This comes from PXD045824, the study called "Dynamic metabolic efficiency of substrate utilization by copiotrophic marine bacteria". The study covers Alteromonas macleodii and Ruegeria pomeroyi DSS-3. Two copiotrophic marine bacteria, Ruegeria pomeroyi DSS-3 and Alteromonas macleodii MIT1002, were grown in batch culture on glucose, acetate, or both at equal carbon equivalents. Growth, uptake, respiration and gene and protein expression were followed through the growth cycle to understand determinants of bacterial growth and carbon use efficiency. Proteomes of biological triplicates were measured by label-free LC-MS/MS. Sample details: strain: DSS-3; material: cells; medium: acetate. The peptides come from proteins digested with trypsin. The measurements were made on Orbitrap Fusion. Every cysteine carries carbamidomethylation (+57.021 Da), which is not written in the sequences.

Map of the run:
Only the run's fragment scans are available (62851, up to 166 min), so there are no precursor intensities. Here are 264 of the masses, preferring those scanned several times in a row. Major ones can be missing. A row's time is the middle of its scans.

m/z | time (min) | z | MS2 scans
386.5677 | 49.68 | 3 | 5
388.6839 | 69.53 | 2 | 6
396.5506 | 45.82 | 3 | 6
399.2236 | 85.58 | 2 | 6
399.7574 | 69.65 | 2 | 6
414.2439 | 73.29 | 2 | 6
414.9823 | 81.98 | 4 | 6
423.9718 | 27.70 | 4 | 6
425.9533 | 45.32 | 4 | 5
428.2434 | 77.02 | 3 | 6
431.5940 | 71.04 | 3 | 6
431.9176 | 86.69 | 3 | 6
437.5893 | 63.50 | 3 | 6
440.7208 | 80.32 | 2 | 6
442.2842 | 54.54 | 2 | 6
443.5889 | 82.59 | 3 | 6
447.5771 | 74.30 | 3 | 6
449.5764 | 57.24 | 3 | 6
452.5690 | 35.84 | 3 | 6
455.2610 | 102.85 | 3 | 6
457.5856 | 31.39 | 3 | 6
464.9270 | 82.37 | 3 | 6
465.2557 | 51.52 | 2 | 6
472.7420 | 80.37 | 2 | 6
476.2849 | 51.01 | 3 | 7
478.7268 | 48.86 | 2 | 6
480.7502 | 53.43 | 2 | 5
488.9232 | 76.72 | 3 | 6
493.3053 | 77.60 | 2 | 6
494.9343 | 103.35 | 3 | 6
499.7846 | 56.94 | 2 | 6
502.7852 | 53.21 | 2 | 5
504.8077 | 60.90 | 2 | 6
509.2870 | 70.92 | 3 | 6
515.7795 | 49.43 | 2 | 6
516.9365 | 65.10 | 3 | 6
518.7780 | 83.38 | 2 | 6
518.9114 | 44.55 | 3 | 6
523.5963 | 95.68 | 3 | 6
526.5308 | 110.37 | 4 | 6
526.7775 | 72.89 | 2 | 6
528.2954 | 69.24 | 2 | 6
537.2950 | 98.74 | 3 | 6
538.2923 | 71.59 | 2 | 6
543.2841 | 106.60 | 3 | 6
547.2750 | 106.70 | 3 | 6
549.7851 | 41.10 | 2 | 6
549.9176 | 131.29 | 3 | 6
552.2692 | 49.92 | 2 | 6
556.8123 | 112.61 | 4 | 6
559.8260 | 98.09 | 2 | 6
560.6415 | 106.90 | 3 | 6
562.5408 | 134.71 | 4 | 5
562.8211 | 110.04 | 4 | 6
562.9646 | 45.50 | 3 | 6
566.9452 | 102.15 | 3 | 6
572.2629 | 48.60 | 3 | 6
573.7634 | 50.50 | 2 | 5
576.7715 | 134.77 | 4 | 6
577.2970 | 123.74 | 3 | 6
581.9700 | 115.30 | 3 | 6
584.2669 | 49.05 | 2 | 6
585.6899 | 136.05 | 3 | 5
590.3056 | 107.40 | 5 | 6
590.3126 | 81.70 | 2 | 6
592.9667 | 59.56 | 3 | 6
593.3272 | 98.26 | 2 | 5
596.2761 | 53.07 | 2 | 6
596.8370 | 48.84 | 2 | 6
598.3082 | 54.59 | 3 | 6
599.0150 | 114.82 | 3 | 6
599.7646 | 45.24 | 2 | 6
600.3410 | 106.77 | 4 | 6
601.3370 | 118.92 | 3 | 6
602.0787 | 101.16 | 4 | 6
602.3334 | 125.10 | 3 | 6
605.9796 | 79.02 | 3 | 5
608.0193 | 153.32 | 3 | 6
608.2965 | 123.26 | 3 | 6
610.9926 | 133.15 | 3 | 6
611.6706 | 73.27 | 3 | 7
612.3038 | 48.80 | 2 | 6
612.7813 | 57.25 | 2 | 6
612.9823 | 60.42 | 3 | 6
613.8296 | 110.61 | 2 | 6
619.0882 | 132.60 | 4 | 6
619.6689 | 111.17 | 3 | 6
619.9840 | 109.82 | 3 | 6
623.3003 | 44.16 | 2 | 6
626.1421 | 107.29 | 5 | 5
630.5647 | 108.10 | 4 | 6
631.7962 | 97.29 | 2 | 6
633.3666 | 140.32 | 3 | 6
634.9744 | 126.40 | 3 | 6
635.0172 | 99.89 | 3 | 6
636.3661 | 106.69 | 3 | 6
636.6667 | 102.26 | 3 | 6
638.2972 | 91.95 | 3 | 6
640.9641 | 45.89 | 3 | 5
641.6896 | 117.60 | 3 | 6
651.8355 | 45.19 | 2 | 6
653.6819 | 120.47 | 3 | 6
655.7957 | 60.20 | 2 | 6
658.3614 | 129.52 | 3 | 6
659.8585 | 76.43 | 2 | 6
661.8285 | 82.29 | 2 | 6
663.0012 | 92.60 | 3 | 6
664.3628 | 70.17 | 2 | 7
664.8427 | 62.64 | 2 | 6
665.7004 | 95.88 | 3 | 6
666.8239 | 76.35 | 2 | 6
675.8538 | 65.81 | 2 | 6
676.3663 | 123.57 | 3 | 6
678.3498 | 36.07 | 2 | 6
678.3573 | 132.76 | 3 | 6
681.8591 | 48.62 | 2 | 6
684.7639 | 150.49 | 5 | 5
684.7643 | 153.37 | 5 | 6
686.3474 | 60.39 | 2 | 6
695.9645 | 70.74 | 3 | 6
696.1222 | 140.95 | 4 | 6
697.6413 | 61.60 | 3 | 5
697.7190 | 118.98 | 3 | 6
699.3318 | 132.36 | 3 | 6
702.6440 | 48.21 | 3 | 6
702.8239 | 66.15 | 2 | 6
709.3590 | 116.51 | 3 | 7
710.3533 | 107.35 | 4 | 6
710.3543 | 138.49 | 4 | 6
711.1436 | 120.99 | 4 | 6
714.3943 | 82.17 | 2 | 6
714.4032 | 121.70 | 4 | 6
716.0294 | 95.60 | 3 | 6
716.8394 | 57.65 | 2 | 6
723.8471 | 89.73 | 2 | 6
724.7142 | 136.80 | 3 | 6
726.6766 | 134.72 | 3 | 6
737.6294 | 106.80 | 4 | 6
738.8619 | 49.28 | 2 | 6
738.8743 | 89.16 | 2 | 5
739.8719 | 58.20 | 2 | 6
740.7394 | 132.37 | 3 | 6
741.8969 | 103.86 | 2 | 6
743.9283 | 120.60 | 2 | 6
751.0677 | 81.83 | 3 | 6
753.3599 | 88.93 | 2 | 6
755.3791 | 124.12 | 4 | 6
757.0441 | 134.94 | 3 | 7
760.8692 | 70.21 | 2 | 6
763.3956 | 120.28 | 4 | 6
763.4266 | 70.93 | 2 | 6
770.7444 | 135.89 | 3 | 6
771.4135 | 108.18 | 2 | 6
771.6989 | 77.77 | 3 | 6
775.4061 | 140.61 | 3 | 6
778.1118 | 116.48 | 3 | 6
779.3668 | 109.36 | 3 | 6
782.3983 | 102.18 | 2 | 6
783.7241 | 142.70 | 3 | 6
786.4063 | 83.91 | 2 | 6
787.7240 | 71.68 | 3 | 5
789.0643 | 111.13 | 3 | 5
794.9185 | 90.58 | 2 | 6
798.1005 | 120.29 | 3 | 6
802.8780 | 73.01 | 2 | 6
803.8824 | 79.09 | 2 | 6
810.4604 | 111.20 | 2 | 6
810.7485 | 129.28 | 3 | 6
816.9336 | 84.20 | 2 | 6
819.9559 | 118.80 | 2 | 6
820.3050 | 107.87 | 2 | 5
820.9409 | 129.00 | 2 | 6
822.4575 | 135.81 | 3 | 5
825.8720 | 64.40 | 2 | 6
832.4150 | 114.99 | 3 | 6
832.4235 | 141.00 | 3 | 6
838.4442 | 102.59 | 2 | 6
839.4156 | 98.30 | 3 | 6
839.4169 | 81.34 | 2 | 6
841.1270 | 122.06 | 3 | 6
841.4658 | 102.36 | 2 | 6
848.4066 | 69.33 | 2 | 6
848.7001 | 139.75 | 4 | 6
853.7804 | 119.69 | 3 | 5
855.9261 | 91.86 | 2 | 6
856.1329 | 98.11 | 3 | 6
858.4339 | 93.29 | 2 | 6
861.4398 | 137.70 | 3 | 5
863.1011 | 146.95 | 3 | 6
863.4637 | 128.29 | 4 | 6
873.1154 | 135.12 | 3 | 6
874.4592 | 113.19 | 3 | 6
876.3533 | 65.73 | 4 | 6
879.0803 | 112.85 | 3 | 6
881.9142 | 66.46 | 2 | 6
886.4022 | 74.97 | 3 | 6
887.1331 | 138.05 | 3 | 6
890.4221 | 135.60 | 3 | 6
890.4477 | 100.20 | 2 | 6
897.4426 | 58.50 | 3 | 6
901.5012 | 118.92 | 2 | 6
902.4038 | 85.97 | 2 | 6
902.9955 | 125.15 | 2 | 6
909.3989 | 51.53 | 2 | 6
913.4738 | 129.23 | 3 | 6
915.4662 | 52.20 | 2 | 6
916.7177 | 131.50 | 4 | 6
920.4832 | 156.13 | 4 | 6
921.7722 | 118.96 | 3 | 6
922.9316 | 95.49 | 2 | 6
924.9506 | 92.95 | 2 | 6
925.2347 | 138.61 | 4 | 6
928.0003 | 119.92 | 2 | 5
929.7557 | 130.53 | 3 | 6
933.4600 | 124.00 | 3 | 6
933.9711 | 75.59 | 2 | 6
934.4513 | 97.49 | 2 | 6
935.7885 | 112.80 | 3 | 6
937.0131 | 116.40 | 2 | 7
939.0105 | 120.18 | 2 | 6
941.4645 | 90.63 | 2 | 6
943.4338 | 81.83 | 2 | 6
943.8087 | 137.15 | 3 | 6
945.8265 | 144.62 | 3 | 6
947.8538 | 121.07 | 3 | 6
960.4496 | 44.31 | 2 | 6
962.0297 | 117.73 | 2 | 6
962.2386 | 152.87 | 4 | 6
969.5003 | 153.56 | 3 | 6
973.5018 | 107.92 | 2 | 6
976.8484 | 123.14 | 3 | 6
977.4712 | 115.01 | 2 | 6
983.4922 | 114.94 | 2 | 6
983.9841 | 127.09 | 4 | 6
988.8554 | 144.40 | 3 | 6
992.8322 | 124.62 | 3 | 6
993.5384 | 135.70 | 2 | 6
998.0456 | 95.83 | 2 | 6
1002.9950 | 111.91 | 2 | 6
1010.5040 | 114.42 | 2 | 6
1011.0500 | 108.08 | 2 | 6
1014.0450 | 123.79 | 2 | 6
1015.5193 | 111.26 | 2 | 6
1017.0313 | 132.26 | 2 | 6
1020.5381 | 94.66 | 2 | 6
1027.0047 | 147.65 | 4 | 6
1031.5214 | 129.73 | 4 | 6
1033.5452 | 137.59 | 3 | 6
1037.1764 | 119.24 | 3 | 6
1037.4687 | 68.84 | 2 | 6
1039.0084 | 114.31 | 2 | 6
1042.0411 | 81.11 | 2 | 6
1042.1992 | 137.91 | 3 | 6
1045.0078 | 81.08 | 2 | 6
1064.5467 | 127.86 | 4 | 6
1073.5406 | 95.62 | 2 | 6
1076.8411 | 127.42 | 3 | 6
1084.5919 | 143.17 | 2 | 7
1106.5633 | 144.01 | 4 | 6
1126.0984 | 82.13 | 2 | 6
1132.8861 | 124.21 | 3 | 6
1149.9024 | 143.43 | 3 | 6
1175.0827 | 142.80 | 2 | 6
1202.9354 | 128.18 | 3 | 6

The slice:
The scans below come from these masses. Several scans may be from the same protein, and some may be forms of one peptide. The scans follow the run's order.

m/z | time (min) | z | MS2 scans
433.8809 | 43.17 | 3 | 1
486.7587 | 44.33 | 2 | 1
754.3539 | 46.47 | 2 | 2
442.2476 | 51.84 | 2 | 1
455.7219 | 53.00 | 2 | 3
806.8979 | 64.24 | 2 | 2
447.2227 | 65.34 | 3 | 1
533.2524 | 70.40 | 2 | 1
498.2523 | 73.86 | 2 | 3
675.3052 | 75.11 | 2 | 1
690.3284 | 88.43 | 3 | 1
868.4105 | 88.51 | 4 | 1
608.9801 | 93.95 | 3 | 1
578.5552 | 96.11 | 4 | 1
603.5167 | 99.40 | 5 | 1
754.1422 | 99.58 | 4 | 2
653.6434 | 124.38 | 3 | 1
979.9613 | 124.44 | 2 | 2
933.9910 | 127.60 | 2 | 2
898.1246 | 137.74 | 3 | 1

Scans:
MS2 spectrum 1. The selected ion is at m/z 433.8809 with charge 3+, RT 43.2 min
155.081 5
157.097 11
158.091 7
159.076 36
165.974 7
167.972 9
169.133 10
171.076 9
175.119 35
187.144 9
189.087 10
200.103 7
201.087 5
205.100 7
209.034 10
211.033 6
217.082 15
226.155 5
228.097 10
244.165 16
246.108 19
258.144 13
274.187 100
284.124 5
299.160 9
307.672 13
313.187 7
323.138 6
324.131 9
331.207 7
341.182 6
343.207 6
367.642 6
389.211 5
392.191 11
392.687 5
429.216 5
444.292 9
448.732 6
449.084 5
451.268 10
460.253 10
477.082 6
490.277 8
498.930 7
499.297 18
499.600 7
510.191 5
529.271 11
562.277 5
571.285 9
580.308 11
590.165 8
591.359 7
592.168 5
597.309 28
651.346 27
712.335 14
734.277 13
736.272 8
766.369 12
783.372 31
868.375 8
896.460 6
Best hit: SASGTIADHADVR (very high)
Protein: 3-methylmercaptopropionyl-CoA dehydrogenase (SPO0298, Q5LX82)
Identified fragments:
175.119  y1
274.187  y2
389.211  y3
460.253  y4
597.309  y5
299.160  y5 2+
712.335  y6
783.372  y7
392.191  y7 2+
896.460  y8
448.732  y8 2+
571.285  y11 2+
159.076  b2
246.108  b3
158.091  y1-NH3
562.277  y11-H2O 2+
228.097  b3-H2O
324.131  int(ADH)

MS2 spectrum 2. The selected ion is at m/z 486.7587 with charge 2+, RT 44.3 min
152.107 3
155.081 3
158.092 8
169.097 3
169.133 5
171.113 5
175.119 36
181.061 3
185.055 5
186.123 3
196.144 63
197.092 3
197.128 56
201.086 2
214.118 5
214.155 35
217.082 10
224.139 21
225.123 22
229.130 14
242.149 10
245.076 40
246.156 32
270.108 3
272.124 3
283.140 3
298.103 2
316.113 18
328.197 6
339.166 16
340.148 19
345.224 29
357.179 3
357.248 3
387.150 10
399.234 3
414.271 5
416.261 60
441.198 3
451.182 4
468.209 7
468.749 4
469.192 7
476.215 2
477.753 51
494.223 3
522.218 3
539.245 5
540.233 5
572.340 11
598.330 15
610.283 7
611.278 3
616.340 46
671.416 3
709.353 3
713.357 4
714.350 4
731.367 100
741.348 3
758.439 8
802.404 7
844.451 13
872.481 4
Best hit: QLDEAAVAR (very high)
Protein: Bacterial transferase family protein (SPO1946, Q5LS24)
Identified fragments:
175.119  y1
246.156  y2
345.224  y3
416.261  y4
616.340  y6
731.367  y7
844.451  y8
242.149  b2
357.179  b3
158.092  y1-NH3
229.130  y2-NH3
328.197  y3-NH3
399.234  y4-NH3
598.330  y6-H2O
713.357  y7-H2O
224.139  b2-H2O
225.123  b2-NH3
339.166  b3-H2O
340.148  b3-NH3
468.209  b4-H2O
469.192  b4-NH3
539.245  b5-H2O
540.233  b5-NH3
610.283  b6-H2O
709.353  b7-H2O
214.155  a2
477.753  parent-H2O 2+
171.113  int(AV)
201.086  int(EA)
217.082  int(DE-CO)
245.076  int(DE)
272.124  int(EAA)
298.103  int(DEA-H2O)
316.113  int(DEA)
387.150  int(DEAA)
Likely interfering peptide: VNSVSAGPIK/2 at m/z 486.28, with b2 214.118, y3 357.248, y4 414.271, y6 572.340, y8 758.439, y9 872.481

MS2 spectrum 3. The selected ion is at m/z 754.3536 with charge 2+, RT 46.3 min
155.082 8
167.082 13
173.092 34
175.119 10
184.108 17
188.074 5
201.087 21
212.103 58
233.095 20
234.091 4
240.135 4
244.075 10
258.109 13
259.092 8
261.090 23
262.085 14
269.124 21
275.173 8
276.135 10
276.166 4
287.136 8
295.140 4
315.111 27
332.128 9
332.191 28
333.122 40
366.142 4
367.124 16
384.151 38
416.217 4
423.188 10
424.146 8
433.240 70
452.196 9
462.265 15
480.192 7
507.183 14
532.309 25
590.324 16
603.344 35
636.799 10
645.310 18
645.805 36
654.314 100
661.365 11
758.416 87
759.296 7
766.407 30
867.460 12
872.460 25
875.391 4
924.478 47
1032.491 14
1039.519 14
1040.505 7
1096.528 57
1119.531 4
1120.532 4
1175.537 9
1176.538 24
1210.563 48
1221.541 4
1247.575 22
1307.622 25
Best hit: AEPNGDGTYAVTGQK (very high)
Protein: 3-methylmercaptopropionyl-CoA dehydrogenase (SPO0298, Q5LX82)
Identified fragments:
275.173  y2
332.191  y3
433.240  y4
532.309  y5
603.344  y6
766.407  y7
867.460  y8
924.478  y9
1039.519  y10
1096.528  y11
1210.563  y12
1307.622  y13
654.314  y13 2+
201.087  b2
416.217  y4-NH3
645.310  y13-H2O 2+
645.805  y13-NH3 2+
173.092  a2
184.108  int(PN-CO)
212.103  int(PN)
269.124  int(PNG)
287.136  int(TGQ)
384.151  int(PNGD)
Likely interfering peptide: MEAGSCNPAGASVTR/2 at m/z 754.33, with y1 175.119, b2 261.090, y2 276.166, b3 332.128, y4 462.265, y6 590.324, y7 661.365, y8 758.416, y9 872.460, y10 1032.491, y12 1176.538, y13 1247.575

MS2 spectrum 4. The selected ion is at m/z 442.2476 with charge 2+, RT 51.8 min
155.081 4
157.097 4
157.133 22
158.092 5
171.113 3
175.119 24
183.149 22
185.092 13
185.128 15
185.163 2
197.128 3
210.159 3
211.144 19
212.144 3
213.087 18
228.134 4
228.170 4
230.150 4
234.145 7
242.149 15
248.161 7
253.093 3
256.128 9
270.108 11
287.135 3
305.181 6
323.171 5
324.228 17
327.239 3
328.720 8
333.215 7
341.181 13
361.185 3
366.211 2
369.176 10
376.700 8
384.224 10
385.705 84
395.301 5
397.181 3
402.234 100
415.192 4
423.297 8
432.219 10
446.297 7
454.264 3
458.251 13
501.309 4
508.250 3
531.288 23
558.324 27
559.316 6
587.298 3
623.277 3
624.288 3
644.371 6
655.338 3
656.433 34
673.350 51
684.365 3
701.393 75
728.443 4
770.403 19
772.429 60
Best hit: LPDGVPGTK (very high)
Protein: 3-methylmercaptopropionyl-CoA dehydrogenase (SPO0298, Q5LX82)
Identified fragments:
248.161  y2
305.181  y3
402.234  y4
558.324  y6
673.350  y7
770.403  y8
385.705  y8 2+
211.144  b2
230.150  y2-H2O
384.224  y4-H2O
242.149  y5-H2O 2+
655.338  y7-H2O
376.700  y8-H2O 2+
183.149  a2
155.081  int(PG)
157.097  int(GV)
185.092  int(PD-CO)
197.128  int(VP)
213.087  int(PD)
256.128  int(PGT)
270.108  int(PDG)
369.176  int(PDGV)

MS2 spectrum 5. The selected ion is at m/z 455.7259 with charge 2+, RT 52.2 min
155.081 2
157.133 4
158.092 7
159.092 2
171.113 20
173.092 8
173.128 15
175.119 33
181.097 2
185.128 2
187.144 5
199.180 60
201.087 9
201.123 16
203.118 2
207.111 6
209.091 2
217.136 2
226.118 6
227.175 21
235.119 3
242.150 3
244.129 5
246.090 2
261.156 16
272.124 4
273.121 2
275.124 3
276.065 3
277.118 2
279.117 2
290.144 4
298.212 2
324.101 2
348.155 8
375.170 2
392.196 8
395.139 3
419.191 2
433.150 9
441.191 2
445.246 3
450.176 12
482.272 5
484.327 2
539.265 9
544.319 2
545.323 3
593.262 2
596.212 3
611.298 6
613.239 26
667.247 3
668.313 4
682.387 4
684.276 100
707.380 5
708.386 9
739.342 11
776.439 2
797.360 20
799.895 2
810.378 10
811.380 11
Best hit: LLAYCDR (very high)
Protein: Asp/Glu/Hydantoin racemase family protein (SPO3241, Q5LNG4)
Identified fragments:
175.119  y1
290.144  y2
450.176  y3
613.239  y4
684.276  y5
797.360  y6
227.175  b2
298.212  b3
158.092  y1-NH3
273.121  y2-NH3
433.150  y3-NH3
596.212  y4-NH3
667.247  y5-NH3
199.180  a2
157.133  int(LA-CO)
185.128  int(LA)
276.065  int(CD)
324.101  int(YC)
395.139  int(AYC)
Likely interfering peptide: VAAEFMNK/2 at m/z 455.23, with b2 171.113, b3 242.150, y2 261.156, y3 392.196, y4 539.265, y6 739.342, y7 810.378

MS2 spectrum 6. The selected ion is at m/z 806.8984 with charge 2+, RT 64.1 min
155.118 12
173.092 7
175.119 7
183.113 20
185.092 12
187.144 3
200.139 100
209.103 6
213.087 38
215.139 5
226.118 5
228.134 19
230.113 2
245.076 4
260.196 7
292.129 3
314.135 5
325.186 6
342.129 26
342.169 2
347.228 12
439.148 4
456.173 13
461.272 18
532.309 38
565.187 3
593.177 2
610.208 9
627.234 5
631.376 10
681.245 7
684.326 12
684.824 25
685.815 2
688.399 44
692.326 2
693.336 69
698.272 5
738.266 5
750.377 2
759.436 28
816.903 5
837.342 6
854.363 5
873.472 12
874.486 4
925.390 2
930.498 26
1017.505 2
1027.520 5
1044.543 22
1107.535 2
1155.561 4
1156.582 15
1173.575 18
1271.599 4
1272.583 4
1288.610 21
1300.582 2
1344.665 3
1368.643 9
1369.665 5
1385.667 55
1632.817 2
Best hit: NLPDENGNAGVANSLK (very high)
Protein: 3-methylmercaptopropionyl-CoA dehydrogenase (SPO0298, Q5LX82)
Identified fragments:
260.196  y2
347.228  y3
461.272  y4
532.309  y5
631.376  y6
688.399  y7
759.436  y8
873.472  y9
930.498  y10
1044.543  y11
1173.575  y12
1288.610  y13
1385.667  y14
693.336  y14 2+
228.134  b2
325.186  b3
854.363  b8
1027.520  y11-NH3
1368.643  y14-NH3
684.326  y14-H2O 2+
684.824  y14-NH3 2+
837.342  b8-NH3
200.139  a2
185.092  int(PD-CO)
213.087  int(PD)
245.076  int(DE)
342.129  int(PDE)
456.173  int(PDEN)
627.234  int(PDENGN)

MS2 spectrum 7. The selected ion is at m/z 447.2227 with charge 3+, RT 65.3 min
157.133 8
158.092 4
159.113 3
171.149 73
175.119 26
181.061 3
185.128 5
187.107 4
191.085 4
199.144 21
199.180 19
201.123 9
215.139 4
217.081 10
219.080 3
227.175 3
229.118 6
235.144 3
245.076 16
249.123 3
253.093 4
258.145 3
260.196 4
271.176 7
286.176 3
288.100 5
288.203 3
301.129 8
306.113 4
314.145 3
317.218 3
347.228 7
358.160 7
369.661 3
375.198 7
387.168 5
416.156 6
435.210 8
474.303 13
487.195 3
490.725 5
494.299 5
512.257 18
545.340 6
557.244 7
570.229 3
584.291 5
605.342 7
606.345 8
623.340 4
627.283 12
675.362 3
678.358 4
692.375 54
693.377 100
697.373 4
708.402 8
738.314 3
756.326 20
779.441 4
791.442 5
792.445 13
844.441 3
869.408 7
Best hit: LLDEIEDHAER (very high)
Protein: 3-methylmercaptopropionyl-CoA dehydrogenase (SPO0298, Q5LX82)
Identified fragments:
175.119  y1
375.198  y3
512.257  y4
627.283  y5
314.145  y5 2+
756.326  y6
869.408  y7
435.210  y7 2+
557.244  y9 2+
227.175  b2
158.092  y1-NH3
738.314  y6-H2O
369.661  y6-H2O 2+
490.725  y8-H2O 2+
199.180  a2
358.160  int(LDE)
Likely interfering peptide: VVSMSVIR/2 at m/z 445.76, with b2 199.144, b3 286.176, y2 288.203, y4 474.303, y5 605.342, y6 692.375, y7 791.442

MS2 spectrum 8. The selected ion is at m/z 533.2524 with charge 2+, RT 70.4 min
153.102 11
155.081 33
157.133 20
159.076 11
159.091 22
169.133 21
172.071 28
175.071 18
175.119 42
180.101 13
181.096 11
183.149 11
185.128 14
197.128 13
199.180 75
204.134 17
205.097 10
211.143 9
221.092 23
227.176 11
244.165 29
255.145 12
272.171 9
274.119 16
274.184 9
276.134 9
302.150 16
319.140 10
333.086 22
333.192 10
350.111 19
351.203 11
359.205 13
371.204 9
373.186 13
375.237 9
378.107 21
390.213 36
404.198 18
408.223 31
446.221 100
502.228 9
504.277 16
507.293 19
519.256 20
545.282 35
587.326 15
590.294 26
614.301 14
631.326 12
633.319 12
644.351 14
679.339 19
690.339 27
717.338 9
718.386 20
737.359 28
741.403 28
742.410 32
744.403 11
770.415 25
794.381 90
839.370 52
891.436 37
Best hit: SSPGFAEGWK (very high)
Protein: 3-methylmercaptopropionyl-CoA dehydrogenase (SPO0298, Q5LX82)
Identified fragments:
333.192  y2
390.213  y3
519.256  y4
590.294  y5
737.359  y6
794.381  y7
891.436  y8
446.221  y8 2+
175.071  b2
373.186  y3-NH3
502.228  y4-NH3
276.134  int(GFA)
302.150  int(PGF)
159.091  imm(W)
Likely interfering peptide: YGTPVWSPR/2 at m/z 531.77, with y1 175.119, b2 221.092, y2 272.171, y3 359.205, y4 545.282, y5 644.351, y6 741.403

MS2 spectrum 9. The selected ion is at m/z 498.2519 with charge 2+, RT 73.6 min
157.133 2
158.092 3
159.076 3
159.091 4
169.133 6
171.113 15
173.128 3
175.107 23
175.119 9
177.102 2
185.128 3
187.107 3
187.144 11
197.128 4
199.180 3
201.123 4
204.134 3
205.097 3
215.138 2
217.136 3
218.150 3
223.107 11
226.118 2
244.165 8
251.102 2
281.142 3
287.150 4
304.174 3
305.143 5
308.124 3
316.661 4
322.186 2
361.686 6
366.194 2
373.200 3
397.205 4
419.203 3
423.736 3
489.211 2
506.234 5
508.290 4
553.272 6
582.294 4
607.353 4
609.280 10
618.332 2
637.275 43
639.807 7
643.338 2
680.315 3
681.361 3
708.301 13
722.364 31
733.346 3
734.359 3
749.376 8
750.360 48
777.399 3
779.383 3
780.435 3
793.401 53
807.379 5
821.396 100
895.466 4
Best hit: FRDSMIAVG (very high)
Protein: Bacterial transferase family protein (SPO1946, Q5LS24)
Identified fragments:
175.107  y2
304.174  b2
419.203  b3
506.234  b4
637.275  b5
750.360  b6
821.396  b7
287.150  b2-NH3
489.211  b4-NH3
609.280  a5
722.364  a6
793.401  a7
157.133  int(IA-CO)
171.113  int(AV)
185.128  int(IA)

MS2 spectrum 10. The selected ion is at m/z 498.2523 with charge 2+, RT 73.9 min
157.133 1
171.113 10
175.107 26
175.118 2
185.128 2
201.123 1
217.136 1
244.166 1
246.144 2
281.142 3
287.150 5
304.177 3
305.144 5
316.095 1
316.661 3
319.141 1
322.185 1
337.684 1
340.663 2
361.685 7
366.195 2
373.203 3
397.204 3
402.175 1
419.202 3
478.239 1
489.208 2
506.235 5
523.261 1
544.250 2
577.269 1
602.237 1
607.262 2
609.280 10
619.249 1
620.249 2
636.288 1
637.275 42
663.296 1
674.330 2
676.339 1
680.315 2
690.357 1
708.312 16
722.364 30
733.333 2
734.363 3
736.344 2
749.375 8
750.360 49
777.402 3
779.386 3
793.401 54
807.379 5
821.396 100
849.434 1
The same precursor as scan 9 and at about the same time. Recurring here: that scan's b2, b3, b4, b5, b6, b7 and y2.
Best hit: FRDSMIAVG (very high)
Protein: Bacterial transferase family protein (SPO1946, Q5LS24)
Identified fragments:
175.107  y2
246.144  y3
304.177  b2
419.202  b3
506.235  b4
637.275  b5
319.141  b5 2+
750.360  b6
821.396  b7
287.150  b2-NH3
402.175  b3-NH3
489.208  b4-NH3
620.249  b5-NH3
733.333  b6-NH3
478.239  a4
609.280  a5
722.364  a6
793.401  a7
157.133  int(IA-CO)
171.113  int(AV)
185.128  int(IA)

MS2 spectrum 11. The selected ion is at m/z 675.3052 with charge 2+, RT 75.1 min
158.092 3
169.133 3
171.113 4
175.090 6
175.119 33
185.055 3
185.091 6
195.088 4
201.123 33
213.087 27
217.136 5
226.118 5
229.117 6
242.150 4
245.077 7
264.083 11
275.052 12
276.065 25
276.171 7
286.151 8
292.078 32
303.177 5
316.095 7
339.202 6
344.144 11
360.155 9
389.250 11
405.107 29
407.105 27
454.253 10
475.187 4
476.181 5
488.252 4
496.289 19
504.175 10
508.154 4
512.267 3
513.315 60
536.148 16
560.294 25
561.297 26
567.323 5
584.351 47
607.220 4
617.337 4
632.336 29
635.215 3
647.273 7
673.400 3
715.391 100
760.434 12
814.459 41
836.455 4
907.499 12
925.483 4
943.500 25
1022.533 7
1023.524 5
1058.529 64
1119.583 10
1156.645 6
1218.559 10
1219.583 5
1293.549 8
Best hit: MCDEVMAPLQR (very high)
Protein: 3-methylmercaptopropionyl-CoA dehydrogenase (SPO0298, Q5LX82)
Identified fragments:
175.119  y1
303.177  y2
513.315  y4
584.351  y5
715.391  y6
814.459  y7
943.500  y8
1058.529  y9
1218.559  y10
292.078  b2
407.105  b3
536.148  b4
635.215  b5
158.092  y1-NH3
286.151  y2-NH3
496.289  y4-NH3
567.323  y5-NH3
925.483  y8-H2O
264.083  a2
508.154  a4
607.220  a5
242.150  int(LQ)
245.077  int(DE)
276.065  int(CD)
339.202  int(PLQ)
344.144  int(DEV)
360.155  int(EVM)
405.107  int(CDE)
475.187  int(DEVM)
504.175  int(CDEV)
Likely interfering peptide: DIPDFKAGDTIR/2 at m/z 674.35, with b2 229.117, y3 389.250, y5 561.297, y6 632.336, y7 760.434, y8 907.499, y10 1119.583

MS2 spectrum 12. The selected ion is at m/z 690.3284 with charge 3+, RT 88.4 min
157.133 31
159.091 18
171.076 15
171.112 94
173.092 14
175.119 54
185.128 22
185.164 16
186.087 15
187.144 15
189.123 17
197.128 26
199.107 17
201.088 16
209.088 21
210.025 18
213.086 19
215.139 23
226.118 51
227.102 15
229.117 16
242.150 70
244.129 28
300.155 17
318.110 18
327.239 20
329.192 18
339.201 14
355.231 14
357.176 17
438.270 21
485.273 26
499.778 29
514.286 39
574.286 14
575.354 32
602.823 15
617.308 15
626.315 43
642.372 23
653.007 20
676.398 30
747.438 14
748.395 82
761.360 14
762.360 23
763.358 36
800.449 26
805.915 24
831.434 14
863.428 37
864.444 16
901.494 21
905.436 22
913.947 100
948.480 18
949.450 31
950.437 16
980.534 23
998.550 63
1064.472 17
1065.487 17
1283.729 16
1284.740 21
Best hit: none found

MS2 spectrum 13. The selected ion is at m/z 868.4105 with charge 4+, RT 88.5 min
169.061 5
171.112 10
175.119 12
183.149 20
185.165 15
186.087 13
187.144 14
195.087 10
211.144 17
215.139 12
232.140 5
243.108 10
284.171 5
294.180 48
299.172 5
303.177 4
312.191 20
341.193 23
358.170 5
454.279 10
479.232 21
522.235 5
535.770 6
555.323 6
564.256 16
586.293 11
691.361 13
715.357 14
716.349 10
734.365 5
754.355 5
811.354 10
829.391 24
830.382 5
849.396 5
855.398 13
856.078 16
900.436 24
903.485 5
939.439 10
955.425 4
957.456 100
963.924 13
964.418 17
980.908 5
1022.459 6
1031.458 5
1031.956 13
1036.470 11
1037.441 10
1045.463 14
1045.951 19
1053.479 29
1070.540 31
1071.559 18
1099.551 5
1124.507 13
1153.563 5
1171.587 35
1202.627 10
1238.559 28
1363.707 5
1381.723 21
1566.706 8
Best hit: IGQGSNVQENCVM[Oxidation]HIDAGYPLTIGANCTIGHK (high)
Protein: Bacterial transferase family protein (SPO1946, Q5LS24)
Identified fragments:
284.171  y2
341.193  y3
454.279  y4
555.323  y5
715.357  y6
829.391  y7
900.436  y8
957.456  y9
479.232  y9 2+
1070.540  y10
535.770  y10 2+
1171.587  y11
586.293  y11 2+
1381.723  y13
691.361  y13 2+
171.112  b2
299.172  b3
963.924  b18 2+
1045.463  b19 2+
939.439  y9-H2O
1153.563  y11-H2O
1363.707  y13-H2O
183.149  int(PL-CO)
186.087  int(GQ)
187.144  int(LT-CO)
195.087  int(GH)
211.144  int(PL)
215.139  int(LT)
243.108  int(GQG)
294.180  int(PLT-H2O)
312.191  int(PLT)
358.170  int(GSNV)
964.418  b18 2+ isotope

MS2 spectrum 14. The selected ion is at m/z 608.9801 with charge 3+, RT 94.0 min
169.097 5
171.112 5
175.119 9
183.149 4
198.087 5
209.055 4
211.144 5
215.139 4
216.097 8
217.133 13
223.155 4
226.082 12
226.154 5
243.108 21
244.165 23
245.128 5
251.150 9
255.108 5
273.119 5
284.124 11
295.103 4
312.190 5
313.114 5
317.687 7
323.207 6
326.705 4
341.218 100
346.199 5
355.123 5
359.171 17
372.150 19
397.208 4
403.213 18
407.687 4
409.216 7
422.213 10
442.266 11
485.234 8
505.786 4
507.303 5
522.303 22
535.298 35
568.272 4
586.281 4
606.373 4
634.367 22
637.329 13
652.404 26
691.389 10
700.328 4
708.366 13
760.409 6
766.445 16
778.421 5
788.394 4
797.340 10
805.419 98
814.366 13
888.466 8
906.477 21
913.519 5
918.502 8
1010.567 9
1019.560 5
Best hit: NQELTNNPFNPLTPPK selected as M+1 (high)
Protein: DNA-directed RNA polymerase subunit beta' (rpoC, Q5LMQ6)
Identified fragments:
244.165  y2
341.218  y3
171.112  y3 2+
442.266  y4
652.404  y6
326.705  y6 2+
766.445  y7
913.519  y8
1010.567  y9
505.786  y9 2+
243.108  b2
372.150  b3
485.234  b4
586.281  b5
700.328  b6
814.366  b7
226.154  y2-H2O
323.207  y3-H2O
226.082  b2-NH3
355.123  b3-NH3
568.272  b5-H2O
797.340  b7-NH3
312.190  int(PLT)
359.171  int(NPF)
Likely interfering peptide: HLGNLVGSQLPADLYAR/3 at m/z 608.66, with y1 175.119, b2 251.150, y3 409.216, b4 422.213, y4 522.303, b5 535.298, b6 634.367, y5 637.329, b7 691.389, y6 708.366, b8 778.421, y7 805.419, b9 906.477, y8 918.502, b10 1019.560

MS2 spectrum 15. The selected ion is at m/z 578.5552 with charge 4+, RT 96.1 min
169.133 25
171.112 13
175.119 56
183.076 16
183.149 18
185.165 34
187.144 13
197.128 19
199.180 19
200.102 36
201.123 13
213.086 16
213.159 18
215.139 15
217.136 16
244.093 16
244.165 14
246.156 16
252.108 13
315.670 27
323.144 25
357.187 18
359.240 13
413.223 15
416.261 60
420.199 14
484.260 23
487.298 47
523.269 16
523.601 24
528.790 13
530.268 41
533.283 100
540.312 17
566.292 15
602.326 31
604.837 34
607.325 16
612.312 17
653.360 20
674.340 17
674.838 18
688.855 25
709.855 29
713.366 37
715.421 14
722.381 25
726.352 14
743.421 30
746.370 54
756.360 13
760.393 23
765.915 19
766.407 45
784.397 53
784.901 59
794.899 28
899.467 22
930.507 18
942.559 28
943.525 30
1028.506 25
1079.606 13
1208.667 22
Best hit: GHGAPLPIPPMTIESVTQAHTR selected as M+1 (very high)
Protein: Asp/Glu/Hydantoin racemase family protein (SPO3241, Q5LNG4)
Identified fragments:
175.119  y1
413.223  y3
484.260  y4
612.312  y5
713.366  y6
357.187  y6 2+
899.467  y8
1028.506  y9
784.397  y14 2+
523.269  y14 3+
252.108  b3
323.144  b4
420.199  b5
533.283  b6
315.670  b7 2+
743.421  b8
715.421  a8
523.601  y14 3+ isotope
784.901  y14 2+ isotope

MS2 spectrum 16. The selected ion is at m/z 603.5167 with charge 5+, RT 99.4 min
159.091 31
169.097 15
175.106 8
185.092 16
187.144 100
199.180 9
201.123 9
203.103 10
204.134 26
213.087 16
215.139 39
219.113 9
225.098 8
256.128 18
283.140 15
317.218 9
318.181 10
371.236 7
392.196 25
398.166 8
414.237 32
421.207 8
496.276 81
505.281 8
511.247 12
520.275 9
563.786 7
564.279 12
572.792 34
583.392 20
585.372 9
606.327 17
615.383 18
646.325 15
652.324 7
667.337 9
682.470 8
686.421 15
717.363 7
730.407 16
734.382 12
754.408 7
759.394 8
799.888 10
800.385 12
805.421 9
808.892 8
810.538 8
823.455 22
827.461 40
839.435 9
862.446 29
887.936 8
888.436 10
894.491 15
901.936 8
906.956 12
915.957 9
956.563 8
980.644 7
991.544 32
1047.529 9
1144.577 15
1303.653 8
Best hit: TIYALGEHRPEIHPDTWVAPDANLIGK (high)
Protein: Bacterial transferase family protein (SPO1946, Q5LS24)
Identified fragments:
204.134  y2
317.218  y3
615.383  y6
730.407  y7
827.461  y8
414.237  y8 2+
215.139  b2
759.394  b13 2+
915.957  b16 2+
800.385  b21 3+
906.956  b16-H2O 2+
187.144  a2
398.166  int(PDAN)
511.247  int(PDANL)
159.091  imm(W)
Likely interfering peptide: TTAFVFPGQGAQTIGMGK/3 at m/z 604.31, with b2 203.103, y4 392.196, b4 421.207, y5 505.281, b5 520.275, y6 606.327, y7 734.382, y8 805.421, y9 862.446, y11 1047.529, y12 1144.577

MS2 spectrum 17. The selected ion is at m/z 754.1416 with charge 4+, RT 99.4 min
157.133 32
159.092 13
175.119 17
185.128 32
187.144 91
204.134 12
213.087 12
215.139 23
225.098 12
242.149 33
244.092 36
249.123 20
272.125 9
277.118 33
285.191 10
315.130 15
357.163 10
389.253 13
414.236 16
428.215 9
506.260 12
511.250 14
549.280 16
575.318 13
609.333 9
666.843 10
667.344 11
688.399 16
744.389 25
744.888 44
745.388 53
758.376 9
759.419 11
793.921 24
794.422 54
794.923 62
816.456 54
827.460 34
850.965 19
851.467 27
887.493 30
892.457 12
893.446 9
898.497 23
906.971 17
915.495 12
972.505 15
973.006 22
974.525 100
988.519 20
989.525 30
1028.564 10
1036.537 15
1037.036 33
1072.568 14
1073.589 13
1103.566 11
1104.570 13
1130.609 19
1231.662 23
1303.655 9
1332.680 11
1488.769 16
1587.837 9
The same neutral mass as scan 16, in a different charge state and at about the same time. The peaks in common include scan 16's b2, y2, y8 and y8 2+.
Best hit: TIYALGEHRPEIHPDTWVAPDANLIGK (low)
Protein: Bacterial transferase family protein (SPO1946, Q5LS24), if the peptide is right
Identified fragments:
204.134  y2
827.460  y8
414.236  y8 2+
898.497  y9
215.139  b2
187.144  a2
159.092  imm(W)

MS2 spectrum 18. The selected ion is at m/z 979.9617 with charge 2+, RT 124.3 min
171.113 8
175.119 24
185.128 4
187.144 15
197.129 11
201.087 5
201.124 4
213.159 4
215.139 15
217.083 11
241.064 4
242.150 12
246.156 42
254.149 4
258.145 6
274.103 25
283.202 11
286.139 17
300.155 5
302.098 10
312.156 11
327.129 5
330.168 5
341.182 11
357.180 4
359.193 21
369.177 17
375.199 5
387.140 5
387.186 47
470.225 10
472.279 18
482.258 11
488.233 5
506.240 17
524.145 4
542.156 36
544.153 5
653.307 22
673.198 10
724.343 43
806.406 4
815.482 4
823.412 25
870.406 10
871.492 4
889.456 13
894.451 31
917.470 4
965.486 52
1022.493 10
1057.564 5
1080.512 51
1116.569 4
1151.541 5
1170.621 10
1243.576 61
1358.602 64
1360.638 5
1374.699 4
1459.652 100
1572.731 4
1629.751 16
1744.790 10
Best hit: ITDGLTDYDAAVAFMEAR (very high)
Protein: Octanoyltransferase (lipB, Q5LTM4)
Identified fragments:
175.119  y1
246.156  y2
375.199  y3
506.240  y4
653.307  y5
724.343  y6
823.412  y7
894.451  y8
965.486  y9
1080.512  y10
1243.576  y11
1358.602  y12
1459.652  y13
1572.731  y14
1629.751  y15
1744.790  y16
215.139  b2
330.168  b3
387.186  b4
488.233  y4-H2O
197.129  b2-H2O
312.156  b3-H2O
369.177  b4-H2O
482.258  b5-H2O
187.144  a2
359.193  a4
171.113  int(GL)
201.087  int(EA)
217.083  int(TD)
242.150  int(AAV)
274.103  int(TDG)
286.139  int(DGL)

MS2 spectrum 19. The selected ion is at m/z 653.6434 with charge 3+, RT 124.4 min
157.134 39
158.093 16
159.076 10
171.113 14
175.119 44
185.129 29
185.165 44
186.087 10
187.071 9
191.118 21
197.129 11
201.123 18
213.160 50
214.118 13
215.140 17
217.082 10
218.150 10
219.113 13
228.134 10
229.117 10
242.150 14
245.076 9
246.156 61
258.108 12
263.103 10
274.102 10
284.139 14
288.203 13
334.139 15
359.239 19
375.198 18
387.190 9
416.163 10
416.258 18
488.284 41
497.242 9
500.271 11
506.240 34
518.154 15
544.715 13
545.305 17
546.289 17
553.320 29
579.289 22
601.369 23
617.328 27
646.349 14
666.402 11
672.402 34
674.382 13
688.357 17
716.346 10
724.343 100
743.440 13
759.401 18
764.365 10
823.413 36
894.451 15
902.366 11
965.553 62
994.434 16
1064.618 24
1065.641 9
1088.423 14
Same neutral mass as scan 18, in a different charge state and at about the same time. Recurring here: that scan's b4, y1, y2, y3, y4, y6, y7 and y8.
Best hit: ITDGLTDYDAAVAFMEAR (very high)
Protein: Octanoyltransferase (lipB, Q5LTM4)
Identified fragments:
175.119  y1
246.156  y2
375.198  y3
506.240  y4
724.343  y6
823.413  y7
894.451  y8
215.140  b2
387.190  b4
500.271  b5
716.346  b7
994.434  b9
158.093  y1-NH3
197.129  b2-H2O
242.150  int(AAV)
258.108  int(DAA)
274.102  int(TDG)
Likely interfering peptide: VLVNAGGPWVGELIHGALR/3 at m/z 653.37, with b2 213.160, y2 288.203, y3 359.239, y5 553.320, y6 666.402, y9 965.553, y10 1064.618

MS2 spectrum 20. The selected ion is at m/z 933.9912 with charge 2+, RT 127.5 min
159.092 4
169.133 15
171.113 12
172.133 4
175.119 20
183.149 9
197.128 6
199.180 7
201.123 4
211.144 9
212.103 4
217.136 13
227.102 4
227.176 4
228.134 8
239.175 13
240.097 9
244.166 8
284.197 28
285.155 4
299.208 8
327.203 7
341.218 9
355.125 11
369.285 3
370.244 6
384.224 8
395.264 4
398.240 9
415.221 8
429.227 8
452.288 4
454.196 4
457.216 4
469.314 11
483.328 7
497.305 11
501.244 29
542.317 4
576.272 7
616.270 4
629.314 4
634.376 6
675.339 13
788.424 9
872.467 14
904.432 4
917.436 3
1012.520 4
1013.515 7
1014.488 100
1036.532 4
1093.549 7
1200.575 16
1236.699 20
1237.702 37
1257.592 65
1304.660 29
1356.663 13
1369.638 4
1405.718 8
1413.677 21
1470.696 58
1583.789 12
Best hit: IGILGGVGWPSTIDYYR (very high)
Protein: Asp/Glu/Hydantoin racemase family protein (SPO3241, Q5LNG4)
Identified fragments:
175.119  y1
501.244  y3
616.270  y4
917.436  y7
1014.488  y8
1200.575  y9
1257.592  y10
1356.663  y11
1413.677  y12
1470.696  y13
1583.789  y14
171.113  b2
284.197  b3
199.180  int(IL-CO)
227.176  int(IL)
228.134  int(LGG)
327.203  int(LGGV)
341.218  int(GILG)
159.092  imm(W)
Likely interfering peptide: EQDVFMGDMPLMTPNGTFIVNGTER/3 at m/z 933.76, with y5 576.272, y6 675.339, y7 788.424, y12 1304.660

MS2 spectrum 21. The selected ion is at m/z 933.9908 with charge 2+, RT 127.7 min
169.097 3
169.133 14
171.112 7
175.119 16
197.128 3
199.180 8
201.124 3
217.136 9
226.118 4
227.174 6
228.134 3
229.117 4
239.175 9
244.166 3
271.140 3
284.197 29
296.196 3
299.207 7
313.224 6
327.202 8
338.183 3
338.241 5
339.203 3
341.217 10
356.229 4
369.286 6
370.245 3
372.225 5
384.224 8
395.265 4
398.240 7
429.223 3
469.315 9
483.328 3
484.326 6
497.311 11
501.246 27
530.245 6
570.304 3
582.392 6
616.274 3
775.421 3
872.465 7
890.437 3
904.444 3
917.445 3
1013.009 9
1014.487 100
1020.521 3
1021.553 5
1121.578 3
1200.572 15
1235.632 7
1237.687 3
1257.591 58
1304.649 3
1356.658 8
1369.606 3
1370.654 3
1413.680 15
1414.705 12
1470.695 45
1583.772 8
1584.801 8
The same precursor as scan 20 and at about the same time. Shared peaks include that scan's y7, y8, y9, y10, y11, y12, y13 and y14.
Best hit: IGILGGVGWPSTIDYYR (very high)
Protein: Asp/Glu/Hydantoin racemase family protein (SPO3241, Q5LNG4)
Identified fragments:
175.119  y1
338.183  y2
501.246  y3
616.274  y4
917.445  y7
1014.487  y8
1200.572  y9
1257.591  y10
1356.658  y11
1413.680  y12
1470.695  y13
1583.772  y14
171.112  b2
284.197  b3
199.180  int(IL-CO)
201.124  int(ID-CO)
227.174  int(IL)
228.134  int(LGG)
229.117  int(ID)
271.140  int(GGVG)
327.202  int(LGGV)
341.217  int(GILG)

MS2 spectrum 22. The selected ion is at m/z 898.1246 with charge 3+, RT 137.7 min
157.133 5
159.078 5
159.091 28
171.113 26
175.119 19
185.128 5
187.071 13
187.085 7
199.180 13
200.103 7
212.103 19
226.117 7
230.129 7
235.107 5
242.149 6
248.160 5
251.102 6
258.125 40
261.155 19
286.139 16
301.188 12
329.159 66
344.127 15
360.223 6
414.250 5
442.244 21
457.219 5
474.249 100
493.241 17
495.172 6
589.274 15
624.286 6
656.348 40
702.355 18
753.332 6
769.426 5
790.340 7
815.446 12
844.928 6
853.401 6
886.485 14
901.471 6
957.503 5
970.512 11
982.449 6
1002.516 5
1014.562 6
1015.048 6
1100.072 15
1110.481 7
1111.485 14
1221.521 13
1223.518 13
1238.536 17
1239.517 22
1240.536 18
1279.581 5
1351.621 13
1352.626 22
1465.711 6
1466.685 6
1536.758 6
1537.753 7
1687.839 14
Best hit: VADSYEILIGEEADKLLDDELVNK selected as M+1 (low); else LAGDPPDILIEPQLTDVGIM[Oxidation]EFHR (very low)
Protein: ATP-dependent protease ATPase subunit HslU (hslU, Q5LLP0), if the peptide is right
Identified fragments for the leading candidate:
261.155  y2
360.223  y3
1687.839  y15
957.503  y17 2+
171.113  b2
286.139  b3
Likely interfering peptide: YAMTGVPMDFALDYDDALIDPAMR/3 at m/z 897.74, with y1 175.119, b2 235.107, y4 474.249, y5 589.274, y6 702.355, y7 815.446

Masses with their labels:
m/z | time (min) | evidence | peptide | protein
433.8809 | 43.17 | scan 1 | SASGTIADHADVR | 3-methylmercaptopropionyl-CoA dehydrogenase (Q5LX82)
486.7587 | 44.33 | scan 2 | QLDEAAVAR | Bacterial transferase family protein (Q5LS24)
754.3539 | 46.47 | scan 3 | AEPNGDGTYAVTGQK | 3-methylmercaptopropionyl-CoA dehydrogenase (Q5LX82)
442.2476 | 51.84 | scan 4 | LPDGVPGTK | 3-methylmercaptopropionyl-CoA dehydrogenase (Q5LX82)
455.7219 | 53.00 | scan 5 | LLAYCDR | Asp/Glu/Hydantoin racemase family protein (Q5LNG4)
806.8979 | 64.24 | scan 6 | NLPDENGNAGVANSLK | 3-methylmercaptopropionyl-CoA dehydrogenase (Q5LX82)
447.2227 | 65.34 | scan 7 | LLDEIEDHAER | 3-methylmercaptopropionyl-CoA dehydrogenase (Q5LX82)
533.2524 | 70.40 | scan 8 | SSPGFAEGWK | 3-methylmercaptopropionyl-CoA dehydrogenase (Q5LX82)
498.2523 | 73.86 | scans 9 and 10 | FRDSMIAVG | Bacterial transferase family protein (Q5LS24)
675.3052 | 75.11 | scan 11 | MCDEVMAPLQR | 3-methylmercaptopropionyl-CoA dehydrogenase (Q5LX82)
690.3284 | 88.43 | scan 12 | unassigned | -
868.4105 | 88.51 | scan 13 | IGQGSNVQENCVM[Oxidation]HIDAGYPLTIGANCTIGHK | Bacterial transferase family protein (Q5LS24)
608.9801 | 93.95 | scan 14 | NQELTNNPFNPLTPPK selected as M+1 | rpoC
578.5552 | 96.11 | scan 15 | GHGAPLPIPPMTIESVTQAHTR selected as M+1 | Asp/Glu/Hydantoin racemase family protein (Q5LNG4)
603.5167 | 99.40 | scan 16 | TIYALGEHRPEIHPDTWVAPDANLIGK | Bacterial transferase family protein (Q5LS24)
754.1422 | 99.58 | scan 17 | TIYALGEHRPEIHPDTWVAPDANLIGK (uncertain) | Bacterial transferase family protein (Q5LS24), if the peptide is right
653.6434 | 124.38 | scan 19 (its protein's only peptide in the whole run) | ITDGLTDYDAAVAFMEAR | lipB (rests on one peptide)
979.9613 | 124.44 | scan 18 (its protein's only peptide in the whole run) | ITDGLTDYDAAVAFMEAR | lipB (rests on one peptide)
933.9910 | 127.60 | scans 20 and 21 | IGILGGVGWPSTIDYYR | Asp/Glu/Hydantoin racemase family protein (Q5LNG4)
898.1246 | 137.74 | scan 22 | VADSYEILIGEEADKLLDDELVNK selected as M+1 (uncertain) | hslU, if the peptide is right

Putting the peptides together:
- Scans 1, 3, 4, 6, 7, 8 and 11: 7 peptides of 3-methylmercaptopropionyl-CoA dehydrogenase (SPO0298, Q5LX82). These scans cover residues 47-57, 73-82, 179-193, 215-223, 233-248, 324-336 and 451-461 of its 567 residues.
- Scans 2, 9, 10, 13 and 16: 4 peptides of Bacterial transferase family protein (SPO1946, Q5LS24). These scans cover residues 2-28, 52-83, 143-151 and 166-174 of its 174 residues. Scan 17 may belong here too.
- Scans 5, 15, 20 and 21: 3 peptides of Asp/Glu/Hydantoin racemase family protein (SPO3241, Q5LNG4). These scans cover residues 4-20, 34-55 and 187-193 of its 248 residues.